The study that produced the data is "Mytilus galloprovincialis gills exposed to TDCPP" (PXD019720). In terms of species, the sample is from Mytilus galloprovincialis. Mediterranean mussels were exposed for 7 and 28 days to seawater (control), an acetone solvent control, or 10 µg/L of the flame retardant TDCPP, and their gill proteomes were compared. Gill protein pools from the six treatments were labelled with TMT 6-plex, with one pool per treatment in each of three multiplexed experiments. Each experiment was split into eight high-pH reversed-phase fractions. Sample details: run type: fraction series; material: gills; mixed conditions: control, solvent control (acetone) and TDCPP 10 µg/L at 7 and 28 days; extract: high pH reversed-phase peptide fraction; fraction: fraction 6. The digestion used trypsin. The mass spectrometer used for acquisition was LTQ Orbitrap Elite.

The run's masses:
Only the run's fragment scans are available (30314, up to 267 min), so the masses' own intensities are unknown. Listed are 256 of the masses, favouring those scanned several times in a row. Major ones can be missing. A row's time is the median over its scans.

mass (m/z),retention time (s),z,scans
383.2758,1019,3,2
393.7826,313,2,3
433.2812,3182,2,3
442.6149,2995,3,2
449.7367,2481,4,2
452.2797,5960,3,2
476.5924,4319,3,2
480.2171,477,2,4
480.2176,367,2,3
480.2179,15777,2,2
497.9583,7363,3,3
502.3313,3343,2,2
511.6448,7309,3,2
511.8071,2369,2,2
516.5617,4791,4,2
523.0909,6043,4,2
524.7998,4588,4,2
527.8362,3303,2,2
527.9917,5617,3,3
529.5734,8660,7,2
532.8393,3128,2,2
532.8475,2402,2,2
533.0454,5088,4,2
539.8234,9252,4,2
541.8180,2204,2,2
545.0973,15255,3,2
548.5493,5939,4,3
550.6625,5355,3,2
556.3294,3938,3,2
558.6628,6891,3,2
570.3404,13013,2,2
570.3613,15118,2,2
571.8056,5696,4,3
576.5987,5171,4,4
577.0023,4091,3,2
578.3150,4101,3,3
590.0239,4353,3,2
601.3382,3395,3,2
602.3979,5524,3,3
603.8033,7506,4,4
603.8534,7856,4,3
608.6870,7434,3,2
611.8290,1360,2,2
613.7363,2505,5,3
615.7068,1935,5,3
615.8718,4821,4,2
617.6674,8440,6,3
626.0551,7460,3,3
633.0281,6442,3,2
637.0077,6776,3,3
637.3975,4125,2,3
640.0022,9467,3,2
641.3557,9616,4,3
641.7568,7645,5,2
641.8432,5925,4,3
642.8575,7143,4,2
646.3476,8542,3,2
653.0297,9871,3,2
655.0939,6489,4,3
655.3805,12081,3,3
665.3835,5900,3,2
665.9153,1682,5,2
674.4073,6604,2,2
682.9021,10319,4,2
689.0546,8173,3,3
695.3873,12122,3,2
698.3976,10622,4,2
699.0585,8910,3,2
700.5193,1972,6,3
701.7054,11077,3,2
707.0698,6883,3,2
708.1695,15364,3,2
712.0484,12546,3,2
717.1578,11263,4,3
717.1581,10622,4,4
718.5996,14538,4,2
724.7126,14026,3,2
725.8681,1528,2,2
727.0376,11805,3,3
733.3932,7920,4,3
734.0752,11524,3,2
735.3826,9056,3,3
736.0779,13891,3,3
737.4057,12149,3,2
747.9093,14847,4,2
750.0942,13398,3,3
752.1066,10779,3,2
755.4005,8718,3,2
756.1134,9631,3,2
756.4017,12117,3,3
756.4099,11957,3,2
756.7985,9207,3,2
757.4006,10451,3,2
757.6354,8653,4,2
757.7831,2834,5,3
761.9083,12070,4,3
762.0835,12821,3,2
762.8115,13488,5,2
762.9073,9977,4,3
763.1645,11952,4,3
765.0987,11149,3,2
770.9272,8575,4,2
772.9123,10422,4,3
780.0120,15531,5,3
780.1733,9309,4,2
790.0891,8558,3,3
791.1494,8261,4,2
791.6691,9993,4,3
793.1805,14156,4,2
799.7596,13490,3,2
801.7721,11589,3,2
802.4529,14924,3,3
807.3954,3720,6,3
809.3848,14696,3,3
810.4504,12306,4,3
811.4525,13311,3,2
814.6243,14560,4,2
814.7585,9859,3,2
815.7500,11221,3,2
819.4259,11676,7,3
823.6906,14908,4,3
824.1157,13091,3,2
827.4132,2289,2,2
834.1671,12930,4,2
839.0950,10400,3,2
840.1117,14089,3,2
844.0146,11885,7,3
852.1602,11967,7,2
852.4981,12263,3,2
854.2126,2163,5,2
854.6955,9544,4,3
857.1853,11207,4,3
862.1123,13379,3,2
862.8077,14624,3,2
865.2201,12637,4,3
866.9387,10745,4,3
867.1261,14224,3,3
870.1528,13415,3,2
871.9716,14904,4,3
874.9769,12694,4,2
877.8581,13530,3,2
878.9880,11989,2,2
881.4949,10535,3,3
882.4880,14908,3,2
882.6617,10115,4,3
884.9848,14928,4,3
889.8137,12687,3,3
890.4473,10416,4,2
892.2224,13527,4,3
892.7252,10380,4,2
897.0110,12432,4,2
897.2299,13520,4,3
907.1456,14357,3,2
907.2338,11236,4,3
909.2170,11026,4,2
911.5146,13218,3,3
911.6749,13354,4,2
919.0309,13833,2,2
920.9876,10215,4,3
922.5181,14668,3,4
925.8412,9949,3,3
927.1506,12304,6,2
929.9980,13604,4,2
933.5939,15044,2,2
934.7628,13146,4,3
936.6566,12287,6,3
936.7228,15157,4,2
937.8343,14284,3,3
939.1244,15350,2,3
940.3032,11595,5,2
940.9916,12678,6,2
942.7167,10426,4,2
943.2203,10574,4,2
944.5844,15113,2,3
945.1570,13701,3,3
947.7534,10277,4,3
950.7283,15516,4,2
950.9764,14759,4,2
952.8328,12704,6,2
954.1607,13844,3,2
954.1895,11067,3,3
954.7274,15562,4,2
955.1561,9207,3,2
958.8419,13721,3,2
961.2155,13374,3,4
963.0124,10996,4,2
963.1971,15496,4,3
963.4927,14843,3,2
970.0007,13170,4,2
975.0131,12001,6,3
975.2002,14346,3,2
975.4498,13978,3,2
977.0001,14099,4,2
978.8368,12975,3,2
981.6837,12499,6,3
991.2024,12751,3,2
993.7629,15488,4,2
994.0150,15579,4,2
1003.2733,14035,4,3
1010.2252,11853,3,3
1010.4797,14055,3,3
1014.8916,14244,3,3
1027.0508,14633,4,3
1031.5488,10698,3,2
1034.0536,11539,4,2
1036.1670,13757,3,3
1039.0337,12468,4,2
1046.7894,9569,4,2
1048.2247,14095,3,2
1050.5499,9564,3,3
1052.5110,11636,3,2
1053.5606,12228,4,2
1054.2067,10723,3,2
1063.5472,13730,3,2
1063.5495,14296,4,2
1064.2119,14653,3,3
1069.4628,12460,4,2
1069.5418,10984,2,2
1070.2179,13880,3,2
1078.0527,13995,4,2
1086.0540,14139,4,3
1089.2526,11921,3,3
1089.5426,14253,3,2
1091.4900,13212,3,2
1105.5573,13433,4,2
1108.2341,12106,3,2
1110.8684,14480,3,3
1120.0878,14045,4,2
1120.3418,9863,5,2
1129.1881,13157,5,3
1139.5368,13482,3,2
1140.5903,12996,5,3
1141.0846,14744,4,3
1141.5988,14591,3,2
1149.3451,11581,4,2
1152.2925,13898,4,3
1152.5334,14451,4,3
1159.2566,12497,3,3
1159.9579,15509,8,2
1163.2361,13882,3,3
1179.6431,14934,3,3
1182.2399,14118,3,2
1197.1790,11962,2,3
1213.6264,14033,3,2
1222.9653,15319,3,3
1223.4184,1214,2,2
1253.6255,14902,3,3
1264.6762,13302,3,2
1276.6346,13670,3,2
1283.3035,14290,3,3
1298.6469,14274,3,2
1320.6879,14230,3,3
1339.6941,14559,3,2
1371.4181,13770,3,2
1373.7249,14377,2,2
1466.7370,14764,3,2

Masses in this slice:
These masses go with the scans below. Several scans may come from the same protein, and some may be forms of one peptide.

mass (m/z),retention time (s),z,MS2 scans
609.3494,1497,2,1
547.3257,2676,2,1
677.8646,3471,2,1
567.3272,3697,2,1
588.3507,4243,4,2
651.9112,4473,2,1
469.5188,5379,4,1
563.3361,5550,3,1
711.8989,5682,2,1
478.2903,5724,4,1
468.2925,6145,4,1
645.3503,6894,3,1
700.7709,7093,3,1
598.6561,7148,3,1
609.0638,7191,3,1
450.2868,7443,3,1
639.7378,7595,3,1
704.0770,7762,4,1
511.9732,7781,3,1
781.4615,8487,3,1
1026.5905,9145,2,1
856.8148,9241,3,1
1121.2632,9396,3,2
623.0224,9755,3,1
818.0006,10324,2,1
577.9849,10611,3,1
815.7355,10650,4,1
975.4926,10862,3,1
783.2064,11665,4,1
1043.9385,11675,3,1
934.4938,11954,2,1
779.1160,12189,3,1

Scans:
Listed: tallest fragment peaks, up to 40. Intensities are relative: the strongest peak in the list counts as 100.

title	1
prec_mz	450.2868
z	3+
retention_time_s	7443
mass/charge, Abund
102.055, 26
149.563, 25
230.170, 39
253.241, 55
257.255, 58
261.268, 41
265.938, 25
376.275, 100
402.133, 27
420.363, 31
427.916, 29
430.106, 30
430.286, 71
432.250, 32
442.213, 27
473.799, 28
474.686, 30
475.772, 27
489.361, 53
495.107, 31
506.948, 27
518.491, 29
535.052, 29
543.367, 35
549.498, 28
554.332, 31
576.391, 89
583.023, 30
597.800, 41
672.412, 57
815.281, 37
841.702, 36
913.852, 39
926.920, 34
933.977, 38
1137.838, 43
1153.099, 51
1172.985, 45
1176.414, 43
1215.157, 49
First choice: [+229.1629]-SLLETSLK[+229.1629]
Probability: 0.99
Source protein: Ribosome-binding protein 1 (MGAL_10B058790, A0A8B6CZE9)
Fragment ions: 102.055 -> imm E, 230.170 -> intact tag, 376.275 -> y1, 430.286 -> b2, 489.361 -> y2, 543.367 -> b3, 576.391 -> y3, 672.412 -> b4

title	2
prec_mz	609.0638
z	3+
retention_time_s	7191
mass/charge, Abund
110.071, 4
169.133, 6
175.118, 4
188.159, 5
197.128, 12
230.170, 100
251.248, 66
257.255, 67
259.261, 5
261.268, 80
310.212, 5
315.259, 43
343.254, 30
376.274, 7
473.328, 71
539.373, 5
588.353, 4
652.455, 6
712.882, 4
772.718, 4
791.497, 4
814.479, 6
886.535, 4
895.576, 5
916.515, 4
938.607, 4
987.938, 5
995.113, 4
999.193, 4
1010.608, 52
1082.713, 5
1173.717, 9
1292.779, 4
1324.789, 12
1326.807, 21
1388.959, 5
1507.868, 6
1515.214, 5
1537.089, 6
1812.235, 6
First choice: [+229.1629]-IPVIVEK[+229.1629]DPK[+229.1629]
Probability: 0.99
Source protein: GABA(A) receptor-associated protein (MGAL_10B061300, A0A8B6HM30)
Fragment ions: 230.170 -> intact tag, 310.212 -> int. PVI, 315.259 -> a1, 343.254 -> b1, 376.274 -> y1, 473.328 -> y2, 539.373 -> b3, 588.353 -> y3, 652.455 -> b4, 895.576 -> int. PVIVEK[+229.1629], 1173.717 -> y6

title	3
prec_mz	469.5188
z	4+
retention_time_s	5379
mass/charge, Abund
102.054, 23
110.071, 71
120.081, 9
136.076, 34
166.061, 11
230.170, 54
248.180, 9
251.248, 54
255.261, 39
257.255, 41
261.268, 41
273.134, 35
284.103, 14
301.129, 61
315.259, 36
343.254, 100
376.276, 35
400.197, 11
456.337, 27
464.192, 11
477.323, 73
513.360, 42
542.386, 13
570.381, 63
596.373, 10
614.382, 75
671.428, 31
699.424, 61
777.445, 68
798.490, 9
First choice: [+229.1629]-LLGGEVYHYHTK[+229.1629]
Probability: 0.99
Source protein: Ectoine hydroxylase (MGAL_10B050214, A0A8B6EA29)
Fragment ions: 102.054 -> imm E, 110.071 -> imm H, 136.076 -> imm Y, 230.170 -> intact tag, 273.134 -> int. YH-CO, 301.129 -> int. YH, 315.259 -> a1, 343.254 -> b1, 376.276 -> y1, 400.197 -> int. VYH, 456.337 -> b2, 464.192 -> int. YHY, 477.323 -> y2, 513.360 -> b3, 542.386 -> a4, 570.381 -> b4, 596.373 -> y3-H2O, 614.382 -> y3, 671.428 -> a5, 699.424 -> b5, 777.445 -> y4, 798.490 -> b6

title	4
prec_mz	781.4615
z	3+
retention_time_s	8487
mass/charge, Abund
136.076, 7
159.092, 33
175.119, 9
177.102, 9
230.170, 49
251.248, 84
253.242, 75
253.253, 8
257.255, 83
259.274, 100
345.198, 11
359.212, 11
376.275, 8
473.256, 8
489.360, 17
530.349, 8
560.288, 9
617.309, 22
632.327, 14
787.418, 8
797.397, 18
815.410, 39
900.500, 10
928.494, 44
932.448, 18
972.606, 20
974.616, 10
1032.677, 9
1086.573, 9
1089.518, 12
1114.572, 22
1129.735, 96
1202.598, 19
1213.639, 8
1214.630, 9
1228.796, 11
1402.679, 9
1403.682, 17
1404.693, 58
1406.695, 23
First choice: [+229.1629]-DQSGPTIWVPAK[+229.1629]DK[+229.1629]L
Probability: 0.99
Source protein: Disks large protein 1 (MGAL_10B041582, A0A8B6ENN7)
Fragment ions: 159.092 -> imm W, 230.170 -> intact tag, 345.198 -> b1, 473.256 -> b2, 489.360 -> y2, 560.288 -> b3, 617.309 -> b4, 787.418 -> a6, 797.397 -> b6-H2O, 815.410 -> b6, 900.500 -> a7, 928.494 -> b7, 1032.677 -> y5, 1086.573 -> a8, 1114.572 -> b8, 1129.735 -> y6, 1213.639 -> b9, 1228.796 -> y7

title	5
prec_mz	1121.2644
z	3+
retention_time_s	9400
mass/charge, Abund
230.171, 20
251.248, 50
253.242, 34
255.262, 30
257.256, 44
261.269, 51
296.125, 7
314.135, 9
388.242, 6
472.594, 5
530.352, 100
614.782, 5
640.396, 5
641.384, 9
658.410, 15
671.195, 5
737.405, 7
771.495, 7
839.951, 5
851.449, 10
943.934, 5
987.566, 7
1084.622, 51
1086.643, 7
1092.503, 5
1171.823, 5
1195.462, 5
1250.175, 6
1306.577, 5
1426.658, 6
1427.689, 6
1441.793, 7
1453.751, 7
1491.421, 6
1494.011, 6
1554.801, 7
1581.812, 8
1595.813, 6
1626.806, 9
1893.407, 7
First choice: [+229.1629]-GTVSYNK[+229.1629]EDETVTFTFPSEIQPGK[+229.1629]
Probability: 0.90
Source protein: Aminopeptidase (MGAL_10B019629, A0A8B6D196)
Fragment ions: 230.171 -> intact tag, 296.125 -> int. PSE-H2O, 314.135 -> int. PSE, 388.242 -> b2, 530.352 -> y3, 640.396 -> y4-H2O, 641.384 -> y4-NH3, 658.410 -> y4, 737.405 -> b5, 771.495 -> y5, 851.449 -> b6, 987.566 -> y7, 1084.622 -> y8, 1581.812 -> b10

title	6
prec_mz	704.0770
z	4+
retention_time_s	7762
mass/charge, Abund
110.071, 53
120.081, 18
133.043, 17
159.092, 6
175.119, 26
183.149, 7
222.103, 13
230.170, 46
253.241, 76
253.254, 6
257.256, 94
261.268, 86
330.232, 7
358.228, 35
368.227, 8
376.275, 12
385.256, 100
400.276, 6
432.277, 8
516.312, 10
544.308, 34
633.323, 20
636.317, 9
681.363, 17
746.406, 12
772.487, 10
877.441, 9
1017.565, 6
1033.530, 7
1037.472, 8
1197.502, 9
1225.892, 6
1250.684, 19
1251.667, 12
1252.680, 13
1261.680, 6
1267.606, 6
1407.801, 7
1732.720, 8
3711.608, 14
First choice: [+229.1629]-QWHEDC[+57.0215]FC[+57.0215]C[+57.0215]MIC[+57.0215]K[+229.1629]DPIR
Probability: 0.90
Source protein: Uncharacterized protein (MGAL_10B031643, A0A8B6FV73)
Fragment ions: 110.071 -> imm H, 120.081 -> imm F, 133.043 -> imm C(cam), 159.092 -> imm W, 175.119 -> y1, 230.170 -> intact tag, 330.232 -> a1, 358.228 -> b1, 368.227 -> y3-NH3, 385.256 -> y3, 516.312 -> a2, 544.308 -> b2, 633.323 -> int. C[+57.0215]K[+229.1629]D, 681.363 -> b3, 746.406 -> int. IC[+57.0215]K[+229.1629]D, 1017.565 -> y6, 1261.680 -> y8

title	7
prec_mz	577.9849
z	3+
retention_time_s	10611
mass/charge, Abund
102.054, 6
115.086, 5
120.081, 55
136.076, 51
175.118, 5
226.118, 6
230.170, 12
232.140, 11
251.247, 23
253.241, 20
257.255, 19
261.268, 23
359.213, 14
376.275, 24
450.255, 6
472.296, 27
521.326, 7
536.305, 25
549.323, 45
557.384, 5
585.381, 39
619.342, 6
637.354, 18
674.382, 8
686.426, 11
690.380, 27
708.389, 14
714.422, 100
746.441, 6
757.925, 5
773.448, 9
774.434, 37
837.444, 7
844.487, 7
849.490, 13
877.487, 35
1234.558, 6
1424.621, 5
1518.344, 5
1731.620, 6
First choice: [+229.1629]-ELLEYFATC[+57.0215]K[+229.1629]
Probability: 0.99
Source protein: Twinfilin (MGAL_10B084437, A0A8B6FGA4)
Fragment ions: 102.054 -> imm E, 120.081 -> imm F, 136.076 -> imm Y, 230.170 -> intact tag, 359.213 -> b1, 376.275 -> y1, 472.296 -> b2, 536.305 -> y2, 557.384 -> a3, 585.381 -> b3, 619.342 -> y3-H2O, 637.354 -> y3, 686.426 -> a4, 690.380 -> y4-H2O, 708.389 -> y4, 714.422 -> b4, 837.444 -> y5-H2O, 849.490 -> a5, 877.487 -> b5

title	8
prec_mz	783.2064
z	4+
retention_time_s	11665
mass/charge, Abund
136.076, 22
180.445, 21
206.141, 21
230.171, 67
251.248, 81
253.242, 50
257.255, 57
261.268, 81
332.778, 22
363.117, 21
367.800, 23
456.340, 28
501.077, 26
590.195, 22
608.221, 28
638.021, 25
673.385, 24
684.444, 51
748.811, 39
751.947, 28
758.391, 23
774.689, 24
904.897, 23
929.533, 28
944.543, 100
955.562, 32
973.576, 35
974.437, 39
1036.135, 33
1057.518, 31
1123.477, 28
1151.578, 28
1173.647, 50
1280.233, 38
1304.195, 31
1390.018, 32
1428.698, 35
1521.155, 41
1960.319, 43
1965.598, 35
First choice: [+229.1629]-ILLDSTTAEVTLENVK[+229.1629]PGEWVK[+229.1629]
Probability: 0.90
Source protein: Aminopeptidase (MGAL_10B019629, A0A8B6D196)
Fragment ions: 230.171 -> intact tag, 456.340 -> b2, 684.444 -> b4, 929.533 -> y12++, 944.543 -> y6, 955.562 -> b7-H2O, 973.576 -> b7, 1173.647 -> b9

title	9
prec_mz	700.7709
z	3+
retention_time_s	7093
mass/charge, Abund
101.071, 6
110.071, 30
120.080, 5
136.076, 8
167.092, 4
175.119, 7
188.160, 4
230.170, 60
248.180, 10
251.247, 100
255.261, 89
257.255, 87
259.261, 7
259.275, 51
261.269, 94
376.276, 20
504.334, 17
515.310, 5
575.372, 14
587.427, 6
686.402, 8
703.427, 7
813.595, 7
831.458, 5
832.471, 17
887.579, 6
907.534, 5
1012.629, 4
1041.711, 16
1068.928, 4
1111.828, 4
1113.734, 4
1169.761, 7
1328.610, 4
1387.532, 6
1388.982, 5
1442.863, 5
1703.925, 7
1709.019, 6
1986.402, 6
First choice: [+229.1629]-K[+229.1629]LLIDQVEQAQK[+229.1629]
Probability: 0.99
Source protein: Uncharacterized protein (MGAL_10B001720, A0A8B6FIN8)
Fragment ions: 101.071 -> imm Q, 230.170 -> intact tag, 376.276 -> y1, 504.334 -> y2, 575.372 -> y3, 587.427 -> b1, 686.402 -> y4-NH3, 703.427 -> y4, 813.595 -> b3, 832.471 -> y5, 1041.711 -> b5, 1169.761 -> b6

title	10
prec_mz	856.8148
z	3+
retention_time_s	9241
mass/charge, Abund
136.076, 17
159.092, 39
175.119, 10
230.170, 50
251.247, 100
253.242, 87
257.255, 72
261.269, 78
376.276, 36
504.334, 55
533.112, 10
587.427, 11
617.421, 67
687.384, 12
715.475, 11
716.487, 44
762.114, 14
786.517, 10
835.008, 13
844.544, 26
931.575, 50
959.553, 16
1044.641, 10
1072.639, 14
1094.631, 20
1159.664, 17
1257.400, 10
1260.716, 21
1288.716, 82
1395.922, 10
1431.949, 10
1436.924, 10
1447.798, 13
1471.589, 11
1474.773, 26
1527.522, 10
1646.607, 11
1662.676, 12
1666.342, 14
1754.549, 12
First choice: [+229.1629]-K[+229.1629]EENLSEWYSQVIQK[+229.1629]
Probability: 0.99
Source protein: proline--tRNA ligase (MGAL_10B031184, A0A8B6ESL1)
Fragment ions: 136.076 -> imm Y, 159.092 -> imm W, 230.170 -> intact tag, 376.276 -> y1, 504.334 -> y2, 587.427 -> b1, 617.421 -> y3, 716.487 -> y4, 844.544 -> y5, 931.575 -> y6, 959.553 -> b4, 1044.641 -> a5, 1072.639 -> b5, 1094.631 -> y7, 1159.664 -> b6, 1260.716 -> a7, 1288.716 -> b7

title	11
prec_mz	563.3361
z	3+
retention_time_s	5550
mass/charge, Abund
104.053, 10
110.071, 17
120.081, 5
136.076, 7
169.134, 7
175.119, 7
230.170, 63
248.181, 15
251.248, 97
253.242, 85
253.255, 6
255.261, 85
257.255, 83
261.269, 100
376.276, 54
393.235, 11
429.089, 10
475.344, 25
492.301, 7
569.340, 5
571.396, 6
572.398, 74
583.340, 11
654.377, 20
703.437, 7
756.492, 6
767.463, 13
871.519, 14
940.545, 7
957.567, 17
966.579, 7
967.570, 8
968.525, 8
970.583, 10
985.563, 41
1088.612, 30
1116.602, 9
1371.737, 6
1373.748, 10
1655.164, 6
First choice: [+229.1629]-DRVALSNMPVK[+229.1629]
Probability: 0.99
Source protein: Aminopeptidase (MGAL_10B019629, A0A8B6D196)
Fragment ions: 104.053 -> imm M, 230.170 -> intact tag, 376.276 -> y1, 475.344 -> y2, 572.398 -> y3, 583.340 -> b3-NH3, 654.377 -> b4-NH3, 703.437 -> y4, 767.463 -> b5-NH3, 871.519 -> b6, 957.567 -> a7, 985.563 -> b7, 1088.612 -> a8, 1116.602 -> b8

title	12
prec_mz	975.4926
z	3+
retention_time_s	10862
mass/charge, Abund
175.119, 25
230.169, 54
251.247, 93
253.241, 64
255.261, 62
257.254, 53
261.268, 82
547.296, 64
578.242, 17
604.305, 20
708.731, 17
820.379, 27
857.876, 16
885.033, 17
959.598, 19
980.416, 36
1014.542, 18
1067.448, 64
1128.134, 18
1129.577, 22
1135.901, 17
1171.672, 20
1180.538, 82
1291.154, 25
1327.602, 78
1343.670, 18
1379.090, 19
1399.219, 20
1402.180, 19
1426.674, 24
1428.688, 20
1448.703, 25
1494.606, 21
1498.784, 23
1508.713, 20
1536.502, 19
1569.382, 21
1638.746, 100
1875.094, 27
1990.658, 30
First choice: [+229.1629]-VK[+229.1629]WSPDDPDVFLSC[+57.0215]SADWSVR
Probability: 0.99
Source protein: Dynein axonemal intermediate chain 4 (MGAL_10B011448, A0A8B6H5P5)
Fragment ions: 175.119 -> y1, 230.169 -> intact tag, 547.296 -> y4, 820.379 -> y7, 959.598 -> b4, 980.416 -> y8, 1067.448 -> y9, 1171.672 -> b6, 1180.538 -> y10, 1327.602 -> y11, 1426.674 -> y12, 1498.784 -> b9, 1638.746 -> y14

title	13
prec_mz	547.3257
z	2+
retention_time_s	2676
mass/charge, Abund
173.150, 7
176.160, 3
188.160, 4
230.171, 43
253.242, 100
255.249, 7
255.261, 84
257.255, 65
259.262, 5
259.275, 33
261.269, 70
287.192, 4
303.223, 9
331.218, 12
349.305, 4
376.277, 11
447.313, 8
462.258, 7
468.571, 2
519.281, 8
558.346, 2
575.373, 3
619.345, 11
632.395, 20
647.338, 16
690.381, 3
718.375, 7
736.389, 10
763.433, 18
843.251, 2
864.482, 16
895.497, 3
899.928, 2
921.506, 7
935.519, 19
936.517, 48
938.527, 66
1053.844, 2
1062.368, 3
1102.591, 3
First choice: none found

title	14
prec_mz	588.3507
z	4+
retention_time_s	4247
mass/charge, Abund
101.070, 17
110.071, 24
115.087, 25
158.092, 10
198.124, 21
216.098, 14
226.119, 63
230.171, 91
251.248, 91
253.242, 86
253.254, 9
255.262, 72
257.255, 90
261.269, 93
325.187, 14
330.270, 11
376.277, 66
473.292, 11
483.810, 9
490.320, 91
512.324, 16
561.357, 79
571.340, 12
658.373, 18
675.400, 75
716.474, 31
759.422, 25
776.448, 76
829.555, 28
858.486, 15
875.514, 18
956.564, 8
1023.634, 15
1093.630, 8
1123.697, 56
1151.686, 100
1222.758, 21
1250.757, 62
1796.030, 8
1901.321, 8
First choice: [+229.1629]-K[+229.1629]EIHGQVPQVTNANK[+229.1629]
Probability: 0.99
Source protein: Cleavage and polyadenylation specificity factor subunit 6 (MGAL_10B010384, A0A8B6GKI2)
Fragment ions: 101.070 -> imm Q, 110.071 -> imm H, 198.124 -> int. PQ-CO, 216.098 -> int. TN, 226.119 -> int. PQ, 230.171 -> intact tag, 325.187 -> int. QVP, 376.277 -> y1, 473.292 -> y2-NH3, 483.810 -> b4++, 490.320 -> y2, 512.324 -> b5++, 561.357 -> y3, 658.373 -> y4-NH3, 675.400 -> y4, 716.474 -> b2, 759.422 -> y5-NH3, 776.448 -> y5, 829.555 -> b3, 858.486 -> y6-NH3, 875.514 -> y6, 1023.634 -> b5, 1123.697 -> a6, 1151.686 -> b6, 1250.757 -> b7

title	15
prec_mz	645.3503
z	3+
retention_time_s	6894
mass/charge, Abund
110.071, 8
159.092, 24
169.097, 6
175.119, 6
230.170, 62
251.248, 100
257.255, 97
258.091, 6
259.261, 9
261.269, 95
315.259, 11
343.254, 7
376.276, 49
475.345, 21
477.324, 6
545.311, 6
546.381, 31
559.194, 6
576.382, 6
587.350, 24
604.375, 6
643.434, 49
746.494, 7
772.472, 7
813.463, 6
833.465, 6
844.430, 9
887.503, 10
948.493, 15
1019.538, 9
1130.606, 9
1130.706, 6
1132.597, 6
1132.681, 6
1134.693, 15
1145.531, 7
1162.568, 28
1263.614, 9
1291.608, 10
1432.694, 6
First choice: [+229.1629]-RAFPC[+57.0215]WDEPAVK[+229.1629]
Probability: 0.99
Source protein: Aminopeptidase (MGAL_10B019629, A0A8B6D196)
Fragment ions: 159.092 -> imm W, 230.170 -> intact tag, 376.276 -> y1, 475.345 -> y2, 546.381 -> y3, 559.194 -> int. PC[+57.0215]WD, 576.382 -> a3, 587.350 -> b3-NH3, 604.375 -> b3, 643.434 -> y4, 772.472 -> y5, 844.430 -> b5-NH3, 887.503 -> y6, 1145.531 -> b7-NH3, 1162.568 -> b7, 1263.614 -> a8, 1291.608 -> b8

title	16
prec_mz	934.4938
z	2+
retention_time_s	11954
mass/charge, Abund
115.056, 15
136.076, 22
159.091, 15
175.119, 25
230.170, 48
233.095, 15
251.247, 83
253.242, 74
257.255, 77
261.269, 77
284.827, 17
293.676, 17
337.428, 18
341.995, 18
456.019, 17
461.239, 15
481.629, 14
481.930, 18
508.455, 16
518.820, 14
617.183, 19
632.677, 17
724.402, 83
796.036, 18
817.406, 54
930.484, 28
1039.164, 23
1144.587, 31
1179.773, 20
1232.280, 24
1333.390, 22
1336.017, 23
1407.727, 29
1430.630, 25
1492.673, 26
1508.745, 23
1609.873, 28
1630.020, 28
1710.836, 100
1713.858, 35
First choice: [+229.1629]-AC[+57.0215]LNELVDYITATR
Probability: 0.90
Source protein: Serine/threonine-protein phosphatase 2A regulatory subunit B (MGAL_10B047844, A0A8B6FBA1)
Fragment ions: 136.076 -> imm Y, 175.119 -> y1, 230.170 -> intact tag, 461.239 -> b2, 724.402 -> y6, 817.406 -> b5, 930.484 -> b6, 1144.587 -> b8

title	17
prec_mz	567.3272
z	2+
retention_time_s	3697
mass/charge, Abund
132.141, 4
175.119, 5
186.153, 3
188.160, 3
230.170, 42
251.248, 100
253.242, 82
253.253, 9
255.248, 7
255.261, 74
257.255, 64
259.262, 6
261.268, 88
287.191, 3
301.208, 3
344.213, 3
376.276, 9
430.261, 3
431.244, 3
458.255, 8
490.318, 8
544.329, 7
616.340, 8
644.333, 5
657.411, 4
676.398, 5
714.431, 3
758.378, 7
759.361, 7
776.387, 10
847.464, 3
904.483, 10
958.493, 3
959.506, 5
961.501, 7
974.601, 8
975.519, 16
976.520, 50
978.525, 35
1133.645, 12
First choice: [+229.1629]-SNLIGSASR
Probability: 0.90
Source protein: Dynein axonemal intermediate chain 4 (MGAL_10B011448, A0A8B6H5P5)
Fragment ions: 175.119 -> y1, 230.170 -> intact tag, 431.244 -> b2, 544.329 -> b3, 657.411 -> b4, 714.431 -> b5, 1133.645 -> precursor

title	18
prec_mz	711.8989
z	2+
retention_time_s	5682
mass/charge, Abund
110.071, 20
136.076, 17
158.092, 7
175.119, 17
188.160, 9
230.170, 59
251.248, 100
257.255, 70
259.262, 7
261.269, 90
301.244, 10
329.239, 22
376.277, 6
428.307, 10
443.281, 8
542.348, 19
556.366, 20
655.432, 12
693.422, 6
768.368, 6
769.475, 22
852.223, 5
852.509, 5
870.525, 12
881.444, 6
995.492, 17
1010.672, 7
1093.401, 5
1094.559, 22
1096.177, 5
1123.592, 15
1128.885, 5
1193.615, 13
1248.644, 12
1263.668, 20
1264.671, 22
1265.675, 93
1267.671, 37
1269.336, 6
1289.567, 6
First choice: [+229.1629]-VVNLNTYQSR
Probability: 0.99
Source protein: Dynein axonemal intermediate chain 4 (MGAL_10B011448, A0A8B6H5P5)
Fragment ions: 136.076 -> imm Y, 158.092 -> y1-NH3, 175.119 -> y1, 230.170 -> intact tag, 301.244 -> a1, 329.239 -> b1, 428.307 -> b2, 542.348 -> b3, 655.432 -> b4, 768.368 -> y6, 769.475 -> b5, 852.509 -> b6-H2O, 870.525 -> b6, 881.444 -> y7, 995.492 -> y8, 1094.559 -> y9

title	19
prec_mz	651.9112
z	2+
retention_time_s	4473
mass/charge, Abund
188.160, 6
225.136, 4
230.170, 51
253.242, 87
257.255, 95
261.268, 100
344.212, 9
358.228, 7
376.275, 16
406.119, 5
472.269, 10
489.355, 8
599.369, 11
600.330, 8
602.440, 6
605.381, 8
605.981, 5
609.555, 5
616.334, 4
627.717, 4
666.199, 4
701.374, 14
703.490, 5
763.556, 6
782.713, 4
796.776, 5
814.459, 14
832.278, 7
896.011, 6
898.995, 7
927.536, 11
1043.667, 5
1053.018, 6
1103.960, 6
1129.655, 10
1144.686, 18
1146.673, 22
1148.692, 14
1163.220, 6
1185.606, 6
First choice: [+229.1629]-NQQTLIK[+229.1629]
Probability: 0.99
Source protein: Regucalcin (MGAL_10B087302, A0A8B6HEL4)
Fragment ions: 230.170 -> intact tag, 344.212 -> b1, 376.275 -> y1, 472.269 -> b2, 489.355 -> y2, 600.330 -> b3, 602.440 -> y3, 701.374 -> b4, 703.490 -> y4, 814.459 -> b5, 927.536 -> b6

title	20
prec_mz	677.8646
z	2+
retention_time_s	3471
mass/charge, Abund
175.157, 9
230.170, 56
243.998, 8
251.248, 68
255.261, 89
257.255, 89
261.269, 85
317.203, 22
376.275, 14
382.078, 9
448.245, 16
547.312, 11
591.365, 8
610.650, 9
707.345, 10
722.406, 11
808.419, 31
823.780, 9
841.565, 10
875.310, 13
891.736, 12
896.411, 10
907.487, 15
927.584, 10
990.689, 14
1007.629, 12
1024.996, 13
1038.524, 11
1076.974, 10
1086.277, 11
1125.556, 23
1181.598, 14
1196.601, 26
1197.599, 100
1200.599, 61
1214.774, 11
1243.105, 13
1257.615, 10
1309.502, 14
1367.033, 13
First choice: [+229.1629]-SMVC[+57.0215]GSQK[+229.1629]
Probability: 0.90
Source protein: Apple domain-containing protein (MGAL_10B049696, A0A8B6CCQ6)
Fragment ions: 230.170 -> intact tag, 317.203 -> b1, 376.275 -> y1, 448.245 -> b2, 547.312 -> b3, 591.365 -> y3, 707.345 -> b4, 808.419 -> y5, 907.487 -> y6, 1038.524 -> y7

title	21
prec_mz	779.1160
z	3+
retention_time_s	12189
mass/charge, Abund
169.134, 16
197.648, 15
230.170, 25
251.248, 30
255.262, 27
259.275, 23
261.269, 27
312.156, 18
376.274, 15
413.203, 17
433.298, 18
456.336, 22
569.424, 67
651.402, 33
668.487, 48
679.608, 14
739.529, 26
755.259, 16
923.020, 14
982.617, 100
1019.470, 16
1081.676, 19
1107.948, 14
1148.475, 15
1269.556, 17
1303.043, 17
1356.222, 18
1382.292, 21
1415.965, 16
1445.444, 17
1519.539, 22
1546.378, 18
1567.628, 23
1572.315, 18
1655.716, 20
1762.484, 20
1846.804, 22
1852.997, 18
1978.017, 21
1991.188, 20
First choice: [+229.1629]-LILVAQDVPVDEYAFGK[+229.1629]
Probability: 0.99
Source protein: Myosin I (MGAL_10B086780, A0A8B6BF42)
Fragment ions: 230.170 -> intact tag, 312.156 -> int. DVP, 376.274 -> y1, 433.298 -> y2, 456.336 -> b2, 569.424 -> b3, 651.402 -> y4, 668.487 -> b4, 739.529 -> b5, 982.617 -> b7, 1081.676 -> b8

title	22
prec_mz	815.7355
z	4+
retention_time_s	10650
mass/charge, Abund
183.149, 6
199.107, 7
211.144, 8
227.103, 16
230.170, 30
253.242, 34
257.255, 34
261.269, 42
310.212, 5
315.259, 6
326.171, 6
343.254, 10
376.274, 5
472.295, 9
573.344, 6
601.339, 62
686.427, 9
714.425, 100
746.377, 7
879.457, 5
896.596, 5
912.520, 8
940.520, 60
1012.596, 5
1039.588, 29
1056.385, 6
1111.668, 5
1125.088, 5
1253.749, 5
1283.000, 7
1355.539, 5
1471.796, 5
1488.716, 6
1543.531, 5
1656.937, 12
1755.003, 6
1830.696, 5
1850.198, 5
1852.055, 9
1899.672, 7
First choice: [+229.1629]-IEEIPEVPLVVSDK[+229.1629]VEEYK[+229.1629]K[+229.1629]
Probability: 0.90
Source protein: Large subunit ribosomal protein L4e (MGAL_10B017633, A0A8B6BT14)
Fragment ions: 183.149 -> int. IP-CO, 199.107 -> int. PE-CO, 211.144 -> int. IP, 227.103 -> int. PE, 230.170 -> intact tag, 310.212 -> int. VPL, 315.259 -> a1, 326.171 -> int. PEV, 343.254 -> b1, 376.274 -> y1, 472.295 -> b2, 573.344 -> a3, 601.339 -> b3, 686.427 -> a4, 714.425 -> b4, 896.596 -> y3, 912.520 -> a6, 940.520 -> b6, 1039.588 -> b7, 1253.749 -> y6

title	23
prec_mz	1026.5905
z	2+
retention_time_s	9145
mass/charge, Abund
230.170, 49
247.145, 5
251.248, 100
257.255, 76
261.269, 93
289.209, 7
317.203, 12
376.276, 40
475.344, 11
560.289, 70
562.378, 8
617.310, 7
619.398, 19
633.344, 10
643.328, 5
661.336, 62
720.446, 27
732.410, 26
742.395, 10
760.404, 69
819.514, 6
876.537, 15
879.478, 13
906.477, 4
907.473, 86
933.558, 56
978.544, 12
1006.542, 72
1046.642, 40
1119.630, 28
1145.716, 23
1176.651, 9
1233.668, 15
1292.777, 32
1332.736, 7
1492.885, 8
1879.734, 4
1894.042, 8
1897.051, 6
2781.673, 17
First choice: [+229.1629]-SQDTVFVIGGVTGSVK[+229.1629]
Probability: 0.99
Source protein: Aminopeptidase (MGAL_10B019629, A0A8B6D196)
Fragment ions: 230.170 -> intact tag, 247.145 -> int. VF, 289.209 -> a1, 317.203 -> b1, 376.276 -> y1, 475.344 -> y2, 560.289 -> b3, 562.378 -> y3, 619.398 -> y4, 633.344 -> a4, 643.328 -> b4-H2O, 661.336 -> b4, 720.446 -> y5, 732.410 -> a5, 742.395 -> b5-H2O, 760.404 -> b5, 819.514 -> y6, 876.537 -> y7, 879.478 -> a6, 907.473 -> b6, 933.558 -> y8, 978.544 -> a7, 1006.542 -> b7, 1046.642 -> y9, 1119.630 -> b8, 1145.716 -> y10, 1176.651 -> b9, 1233.668 -> b10, 1292.777 -> y11, 1332.736 -> b11, 1492.885 -> y13

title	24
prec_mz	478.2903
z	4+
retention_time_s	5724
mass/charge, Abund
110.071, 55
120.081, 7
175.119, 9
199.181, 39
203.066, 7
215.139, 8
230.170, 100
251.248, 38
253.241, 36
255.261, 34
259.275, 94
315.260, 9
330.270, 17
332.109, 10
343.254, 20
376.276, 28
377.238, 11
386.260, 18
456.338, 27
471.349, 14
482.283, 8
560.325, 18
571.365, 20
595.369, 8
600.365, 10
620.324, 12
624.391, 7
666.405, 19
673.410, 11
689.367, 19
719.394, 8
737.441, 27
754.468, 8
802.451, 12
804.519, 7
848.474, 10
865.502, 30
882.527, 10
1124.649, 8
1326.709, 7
First choice: LLK[+229.1629]SDEIQAAIRAPR
Probability: 0.90
Source protein: Large subunit ribosomal protein L4e (MGAL_10B017633, A0A8B6BT14)
Fragment ions: 175.119 -> y1, 199.181 -> a2, 230.170 -> intact tag, 332.109 -> int. SDE, 482.283 -> y4-NH3, 560.325 -> int. K[+229.1629]SD, 595.369 -> y5-NH3, 666.405 -> y6-NH3, 673.410 -> int. LK[+229.1629]SD, 689.367 -> int. K[+229.1629]SDE, 737.441 -> y7-NH3, 754.468 -> y7, 865.502 -> y8-NH3, 882.527 -> y8, 1124.649 -> y10, 1326.709 -> y12

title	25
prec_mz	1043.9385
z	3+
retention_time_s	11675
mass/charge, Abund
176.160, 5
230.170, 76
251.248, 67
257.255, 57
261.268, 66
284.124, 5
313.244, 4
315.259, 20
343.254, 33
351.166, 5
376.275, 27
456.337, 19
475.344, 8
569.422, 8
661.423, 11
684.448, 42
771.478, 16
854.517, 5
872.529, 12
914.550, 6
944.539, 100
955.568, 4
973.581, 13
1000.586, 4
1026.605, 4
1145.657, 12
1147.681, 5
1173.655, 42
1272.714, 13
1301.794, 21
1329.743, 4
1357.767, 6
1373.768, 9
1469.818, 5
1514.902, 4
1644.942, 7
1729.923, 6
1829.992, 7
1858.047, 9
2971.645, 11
Same neutral mass as scan 8, at another charge and at about the same time. Recurring here: that scan's b2, b4, b7, b9 and y6.
First choice: [+229.1629]-ILLDSTTAEVTLENVK[+229.1629]PGEWVK[+229.1629]
Probability: 0.99
Source protein: Aminopeptidase (MGAL_10B019629, A0A8B6D196)
Fragment ions: 230.170 -> intact tag, 284.124 -> int. PGE, 315.259 -> a1, 343.254 -> b1, 376.275 -> y1, 456.337 -> b2, 475.344 -> y2, 569.422 -> b3, 661.423 -> y3, 684.448 -> b4, 771.478 -> b5, 854.517 -> b6-H2O, 872.529 -> b6, 944.539 -> y6, 955.568 -> b7-H2O, 973.581 -> b7, 1026.605 -> b8-H2O, 1145.657 -> a9, 1173.655 -> b9, 1272.714 -> b10, 1301.794 -> y7, 1373.768 -> b11, 1514.902 -> y9

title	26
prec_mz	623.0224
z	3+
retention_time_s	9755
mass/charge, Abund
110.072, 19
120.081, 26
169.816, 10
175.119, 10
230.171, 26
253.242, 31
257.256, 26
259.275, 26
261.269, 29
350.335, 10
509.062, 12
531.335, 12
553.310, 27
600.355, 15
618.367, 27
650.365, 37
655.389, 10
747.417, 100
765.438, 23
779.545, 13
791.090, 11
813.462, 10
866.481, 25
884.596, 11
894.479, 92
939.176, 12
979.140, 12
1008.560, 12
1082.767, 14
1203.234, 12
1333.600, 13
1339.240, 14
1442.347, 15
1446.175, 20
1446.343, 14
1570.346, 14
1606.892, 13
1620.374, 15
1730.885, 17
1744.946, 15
First choice: [+229.1629]-SITSFEILPPPPPSR
Probability: 0.99
Source protein: Glutamate synthase (NADPH/NADH) (MGAL_10B036620, A0A8B6CAD4)
Fragment ions: 120.081 -> imm F, 175.119 -> y1, 230.171 -> intact tag, 531.335 -> b3, 553.310 -> y5, 600.355 -> b4-H2O, 618.367 -> b4, 650.365 -> y6, 747.417 -> y7, 765.438 -> b5, 866.481 -> a6, 894.479 -> b6

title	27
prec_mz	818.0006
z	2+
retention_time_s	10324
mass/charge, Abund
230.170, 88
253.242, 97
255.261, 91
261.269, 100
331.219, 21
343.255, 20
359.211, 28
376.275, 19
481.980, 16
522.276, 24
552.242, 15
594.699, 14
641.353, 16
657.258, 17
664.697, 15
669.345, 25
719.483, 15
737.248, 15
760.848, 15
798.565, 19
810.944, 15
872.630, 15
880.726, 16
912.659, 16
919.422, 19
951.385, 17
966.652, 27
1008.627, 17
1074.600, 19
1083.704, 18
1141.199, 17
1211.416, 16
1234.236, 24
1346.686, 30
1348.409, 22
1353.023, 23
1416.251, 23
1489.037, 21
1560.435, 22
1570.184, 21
First choice: [+229.1629]-EYFPAPLVLK[+229.1629]
Probability: 0.65
Source protein: Oligopeptidase A (MGAL_10B077997, A0A8B6HDJ6), if the peptide is right
Fragment ions: 230.170 -> intact tag, 331.219 -> a1, 359.211 -> b1, 376.275 -> y1, 522.276 -> b2, 641.353 -> a3, 669.345 -> b3, 798.565 -> y5, 966.652 -> y7

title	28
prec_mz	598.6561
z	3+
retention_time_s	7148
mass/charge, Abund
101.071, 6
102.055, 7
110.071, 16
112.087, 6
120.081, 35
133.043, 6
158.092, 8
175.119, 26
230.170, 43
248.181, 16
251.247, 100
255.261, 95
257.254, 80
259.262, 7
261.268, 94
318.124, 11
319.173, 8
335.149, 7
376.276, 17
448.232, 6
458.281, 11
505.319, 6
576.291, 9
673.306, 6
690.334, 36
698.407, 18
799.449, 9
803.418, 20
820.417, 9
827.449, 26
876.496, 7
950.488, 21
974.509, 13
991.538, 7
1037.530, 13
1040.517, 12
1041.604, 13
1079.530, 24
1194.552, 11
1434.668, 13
First choice: [+229.1629]-ITRDEFLNQLC[+57.0215]R
Probability: 0.99
Source protein: Sulfhydryl light chain (MGAL_10B003648, A0A8B6FBT9)
Fragment ions: 101.071 -> imm Q, 102.055 -> imm E, 112.087 -> imm R-NH3, 120.081 -> imm F, 133.043 -> imm C(cam), 158.092 -> y1-NH3, 175.119 -> y1, 230.170 -> intact tag, 318.124 -> y2-NH3, 335.149 -> y2, 448.232 -> y3, 576.291 -> y4, 673.306 -> y5-NH3, 690.334 -> y5, 698.407 -> b4-NH3, 803.418 -> y6, 827.449 -> b5-NH3, 950.488 -> y7, 974.509 -> b6-NH3, 991.538 -> b6, 1079.530 -> y8, 1194.552 -> y9, 1434.668 -> y11-NH3

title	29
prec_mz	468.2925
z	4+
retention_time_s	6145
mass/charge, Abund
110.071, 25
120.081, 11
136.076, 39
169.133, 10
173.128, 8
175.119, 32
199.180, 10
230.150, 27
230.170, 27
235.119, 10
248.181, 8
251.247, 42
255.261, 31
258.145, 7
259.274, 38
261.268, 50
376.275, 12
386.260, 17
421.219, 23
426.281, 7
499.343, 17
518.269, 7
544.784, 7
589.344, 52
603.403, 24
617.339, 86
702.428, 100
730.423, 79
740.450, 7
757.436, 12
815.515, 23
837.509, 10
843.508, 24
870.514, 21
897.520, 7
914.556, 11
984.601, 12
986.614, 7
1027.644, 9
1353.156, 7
First choice: YTRPVIILGPLK[+229.1629]DR
Probability: 0.99
Source protein: Disks large protein 1 (MGAL_10B041582, A0A8B6ENN7)
Fragment ions: 136.076 -> imm Y, 175.119 -> y1, 230.170 -> intact tag, 421.219 -> b3, 518.269 -> b4, 589.344 -> a5, 617.339 -> b5, 702.428 -> a6, 730.423 -> b6, 815.515 -> a7, 843.508 -> b7, 914.556 -> y6, 1027.644 -> y7

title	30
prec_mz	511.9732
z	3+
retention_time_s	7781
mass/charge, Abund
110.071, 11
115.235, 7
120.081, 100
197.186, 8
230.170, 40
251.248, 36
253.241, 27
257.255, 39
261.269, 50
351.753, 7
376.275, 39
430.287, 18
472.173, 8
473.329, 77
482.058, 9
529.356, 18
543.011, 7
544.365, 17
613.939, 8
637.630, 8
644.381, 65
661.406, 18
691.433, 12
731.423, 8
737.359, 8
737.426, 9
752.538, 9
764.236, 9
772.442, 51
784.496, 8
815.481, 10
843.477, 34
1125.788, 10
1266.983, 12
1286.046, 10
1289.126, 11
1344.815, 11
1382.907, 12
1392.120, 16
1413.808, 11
First choice: [+229.1629]-SLVDQAFAPK[+229.1629]
Probability: 0.99
Source protein: Uncharacterized protein (MGAL_10B031643, A0A8B6FV73)
Fragment ions: 120.081 -> imm F, 230.170 -> intact tag, 376.275 -> y1, 430.287 -> b2, 473.329 -> y2, 529.356 -> b3, 544.365 -> y3, 644.381 -> b4, 691.433 -> y4, 772.442 -> b5, 815.481 -> a6, 843.477 -> b6

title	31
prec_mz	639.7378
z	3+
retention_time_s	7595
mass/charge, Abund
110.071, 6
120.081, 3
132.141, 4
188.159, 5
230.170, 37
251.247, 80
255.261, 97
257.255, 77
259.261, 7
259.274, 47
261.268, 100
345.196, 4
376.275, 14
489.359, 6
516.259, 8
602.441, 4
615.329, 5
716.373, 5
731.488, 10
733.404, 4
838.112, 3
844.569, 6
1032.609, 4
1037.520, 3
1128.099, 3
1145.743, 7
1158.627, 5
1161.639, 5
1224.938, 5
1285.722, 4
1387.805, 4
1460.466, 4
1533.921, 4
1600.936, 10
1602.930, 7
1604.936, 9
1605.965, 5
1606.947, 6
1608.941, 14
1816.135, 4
First choice: [+229.1629]-DGNVTK[+229.1629]LELLK[+229.1629]
Probability: 0.90
Source protein: Sulfhydryl light chain (MGAL_10B003648, A0A8B6FBT9)
Fragment ions: 230.170 -> intact tag, 345.196 -> b1, 376.275 -> y1, 489.359 -> y2, 516.259 -> b3, 602.441 -> y3, 615.329 -> b4, 716.373 -> b5, 731.488 -> y4, 844.569 -> y5

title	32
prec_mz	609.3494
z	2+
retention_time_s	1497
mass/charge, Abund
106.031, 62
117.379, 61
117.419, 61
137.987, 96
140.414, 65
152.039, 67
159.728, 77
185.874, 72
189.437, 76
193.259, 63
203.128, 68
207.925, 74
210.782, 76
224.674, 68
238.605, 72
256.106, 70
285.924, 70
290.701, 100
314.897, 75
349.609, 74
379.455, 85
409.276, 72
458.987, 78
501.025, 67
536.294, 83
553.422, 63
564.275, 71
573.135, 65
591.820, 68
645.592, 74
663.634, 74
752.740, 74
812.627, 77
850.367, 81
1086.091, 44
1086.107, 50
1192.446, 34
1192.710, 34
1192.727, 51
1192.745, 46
First choice: no peptide assigned

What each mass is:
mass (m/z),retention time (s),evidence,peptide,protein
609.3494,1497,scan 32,unknown,-
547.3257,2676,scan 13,unknown,-
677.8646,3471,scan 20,[+229.1629]-SMVC[+57.0215]GSQK[+229.1629],Apple domain-containing protein (A0A8B6CCQ6)
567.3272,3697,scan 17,[+229.1629]-SNLIGSASR,Dynein axonemal intermediate chain 4 (A0A8B6H5P5)
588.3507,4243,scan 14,[+229.1629]-K[+229.1629]EIHGQVPQVTNANK[+229.1629],Cleavage and polyadenylation specificity factor subunit 6 (A0A8B6GKI2)
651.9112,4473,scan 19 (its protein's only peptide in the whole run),[+229.1629]-NQQTLIK[+229.1629],Regucalcin (A0A8B6HEL4) (rests on one peptide)
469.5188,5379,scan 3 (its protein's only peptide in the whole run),[+229.1629]-LLGGEVYHYHTK[+229.1629],Ectoine hydroxylase (A0A8B6EA29) (rests on one peptide)
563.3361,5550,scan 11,[+229.1629]-DRVALSNMPVK[+229.1629],Aminopeptidase (A0A8B6D196)
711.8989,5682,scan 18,[+229.1629]-VVNLNTYQSR,Dynein axonemal intermediate chain 4 (A0A8B6H5P5)
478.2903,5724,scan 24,LLK[+229.1629]SDEIQAAIRAPR,Large subunit ribosomal protein L4e (A0A8B6BT14)
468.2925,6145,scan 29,YTRPVIILGPLK[+229.1629]DR,Disks large protein 1 (A0A8B6ENN7)
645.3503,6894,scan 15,[+229.1629]-RAFPC[+57.0215]WDEPAVK[+229.1629],Aminopeptidase (A0A8B6D196)
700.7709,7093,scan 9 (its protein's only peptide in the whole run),[+229.1629]-K[+229.1629]LLIDQVEQAQK[+229.1629],Uncharacterized protein (A0A8B6FIN8) (rests on one peptide)
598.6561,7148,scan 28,[+229.1629]-ITRDEFLNQLC[+57.0215]R,Sulfhydryl light chain (A0A8B6FBT9)
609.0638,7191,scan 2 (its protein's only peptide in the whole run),[+229.1629]-IPVIVEK[+229.1629]DPK[+229.1629],GABA(A) receptor-associated protein (A0A8B6HM30) (rests on one peptide)
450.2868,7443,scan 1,[+229.1629]-SLLETSLK[+229.1629],Ribosome-binding protein 1 (A0A8B6CZE9)
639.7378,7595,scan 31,[+229.1629]-DGNVTK[+229.1629]LELLK[+229.1629],Sulfhydryl light chain (A0A8B6FBT9)
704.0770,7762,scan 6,[+229.1629]-QWHEDC[+57.0215]FC[+57.0215]C[+57.0215]MIC[+57.0215]K[+229.1629]DPIR,Uncharacterized protein (A0A8B6FV73)
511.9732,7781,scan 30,[+229.1629]-SLVDQAFAPK[+229.1629],Uncharacterized protein (A0A8B6FV73)
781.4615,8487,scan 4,[+229.1629]-DQSGPTIWVPAK[+229.1629]DK[+229.1629]L,Disks large protein 1 (A0A8B6ENN7)
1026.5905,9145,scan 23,[+229.1629]-SQDTVFVIGGVTGSVK[+229.1629],Aminopeptidase (A0A8B6D196)
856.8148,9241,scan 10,[+229.1629]-K[+229.1629]EENLSEWYSQVIQK[+229.1629],proline--tRNA ligase (A0A8B6ESL1)
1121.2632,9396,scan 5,[+229.1629]-GTVSYNK[+229.1629]EDETVTFTFPSEIQPGK[+229.1629],Aminopeptidase (A0A8B6D196)
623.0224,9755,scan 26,[+229.1629]-SITSFEILPPPPPSR,Glutamate synthase (NADPH/NADH) (A0A8B6CAD4)
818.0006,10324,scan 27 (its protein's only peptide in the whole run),[+229.1629]-EYFPAPLVLK[+229.1629] (uncertain),"Oligopeptidase A (A0A8B6HDJ6), if the peptide is right (rests on one peptide)"
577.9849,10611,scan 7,[+229.1629]-ELLEYFATC[+57.0215]K[+229.1629],Twinfilin (A0A8B6FGA4)
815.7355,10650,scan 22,[+229.1629]-IEEIPEVPLVVSDK[+229.1629]VEEYK[+229.1629]K[+229.1629],Large subunit ribosomal protein L4e (A0A8B6BT14)
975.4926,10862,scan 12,[+229.1629]-VK[+229.1629]WSPDDPDVFLSC[+57.0215]SADWSVR,Dynein axonemal intermediate chain 4 (A0A8B6H5P5)
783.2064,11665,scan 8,[+229.1629]-ILLDSTTAEVTLENVK[+229.1629]PGEWVK[+229.1629],Aminopeptidase (A0A8B6D196)
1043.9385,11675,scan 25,[+229.1629]-ILLDSTTAEVTLENVK[+229.1629]PGEWVK[+229.1629],Aminopeptidase (A0A8B6D196)
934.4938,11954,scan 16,[+229.1629]-AC[+57.0215]LNELVDYITATR,Serine/threonine-protein phosphatase 2A regulatory subunit B (A0A8B6FBA1)
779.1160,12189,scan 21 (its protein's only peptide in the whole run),[+229.1629]-LILVAQDVPVDEYAFGK[+229.1629],Myosin I (A0A8B6BF42) (rests on one peptide)

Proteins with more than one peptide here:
- Scans 4 and 29: 2 peptides of Disks large protein 1 (MGAL_10B041582, A0A8B6ENN7). These scans cover residues 600-613 and 777-791 of its 791 residues.
- Scans 5, 8, 11, 15, 23 and 25: 5 peptides of Aminopeptidase (MGAL_10B019629, A0A8B6D196). These scans cover residues 145-168, 213-224, 236-246, 586-607 and 832-847 of its 939 residues.
- Scans 6 and 30: 2 peptides of Uncharacterized protein (MGAL_10B031643, A0A8B6FV73). These scans cover residues 375-384 and 430-446 of its 587 residues.
- Scans 12, 17 and 18: 3 peptides of Dynein axonemal intermediate chain 4 (MGAL_10B011448, A0A8B6H5P5). These scans cover residues 48-56, 384-393 and 657-677 of its 756 residues.
- Scans 22 and 24: 2 peptides of Large subunit ribosomal protein L4e (MGAL_10B017633, A0A8B6BT14). These scans cover residues 512-531 and 660-674 of its 769 residues.
- Scans 28 and 31: 2 peptides of Sulfhydryl light chain (MGAL_10B003648, A0A8B6FBT9). These scans cover residues 20-30 and 60-71 of its 137 residues.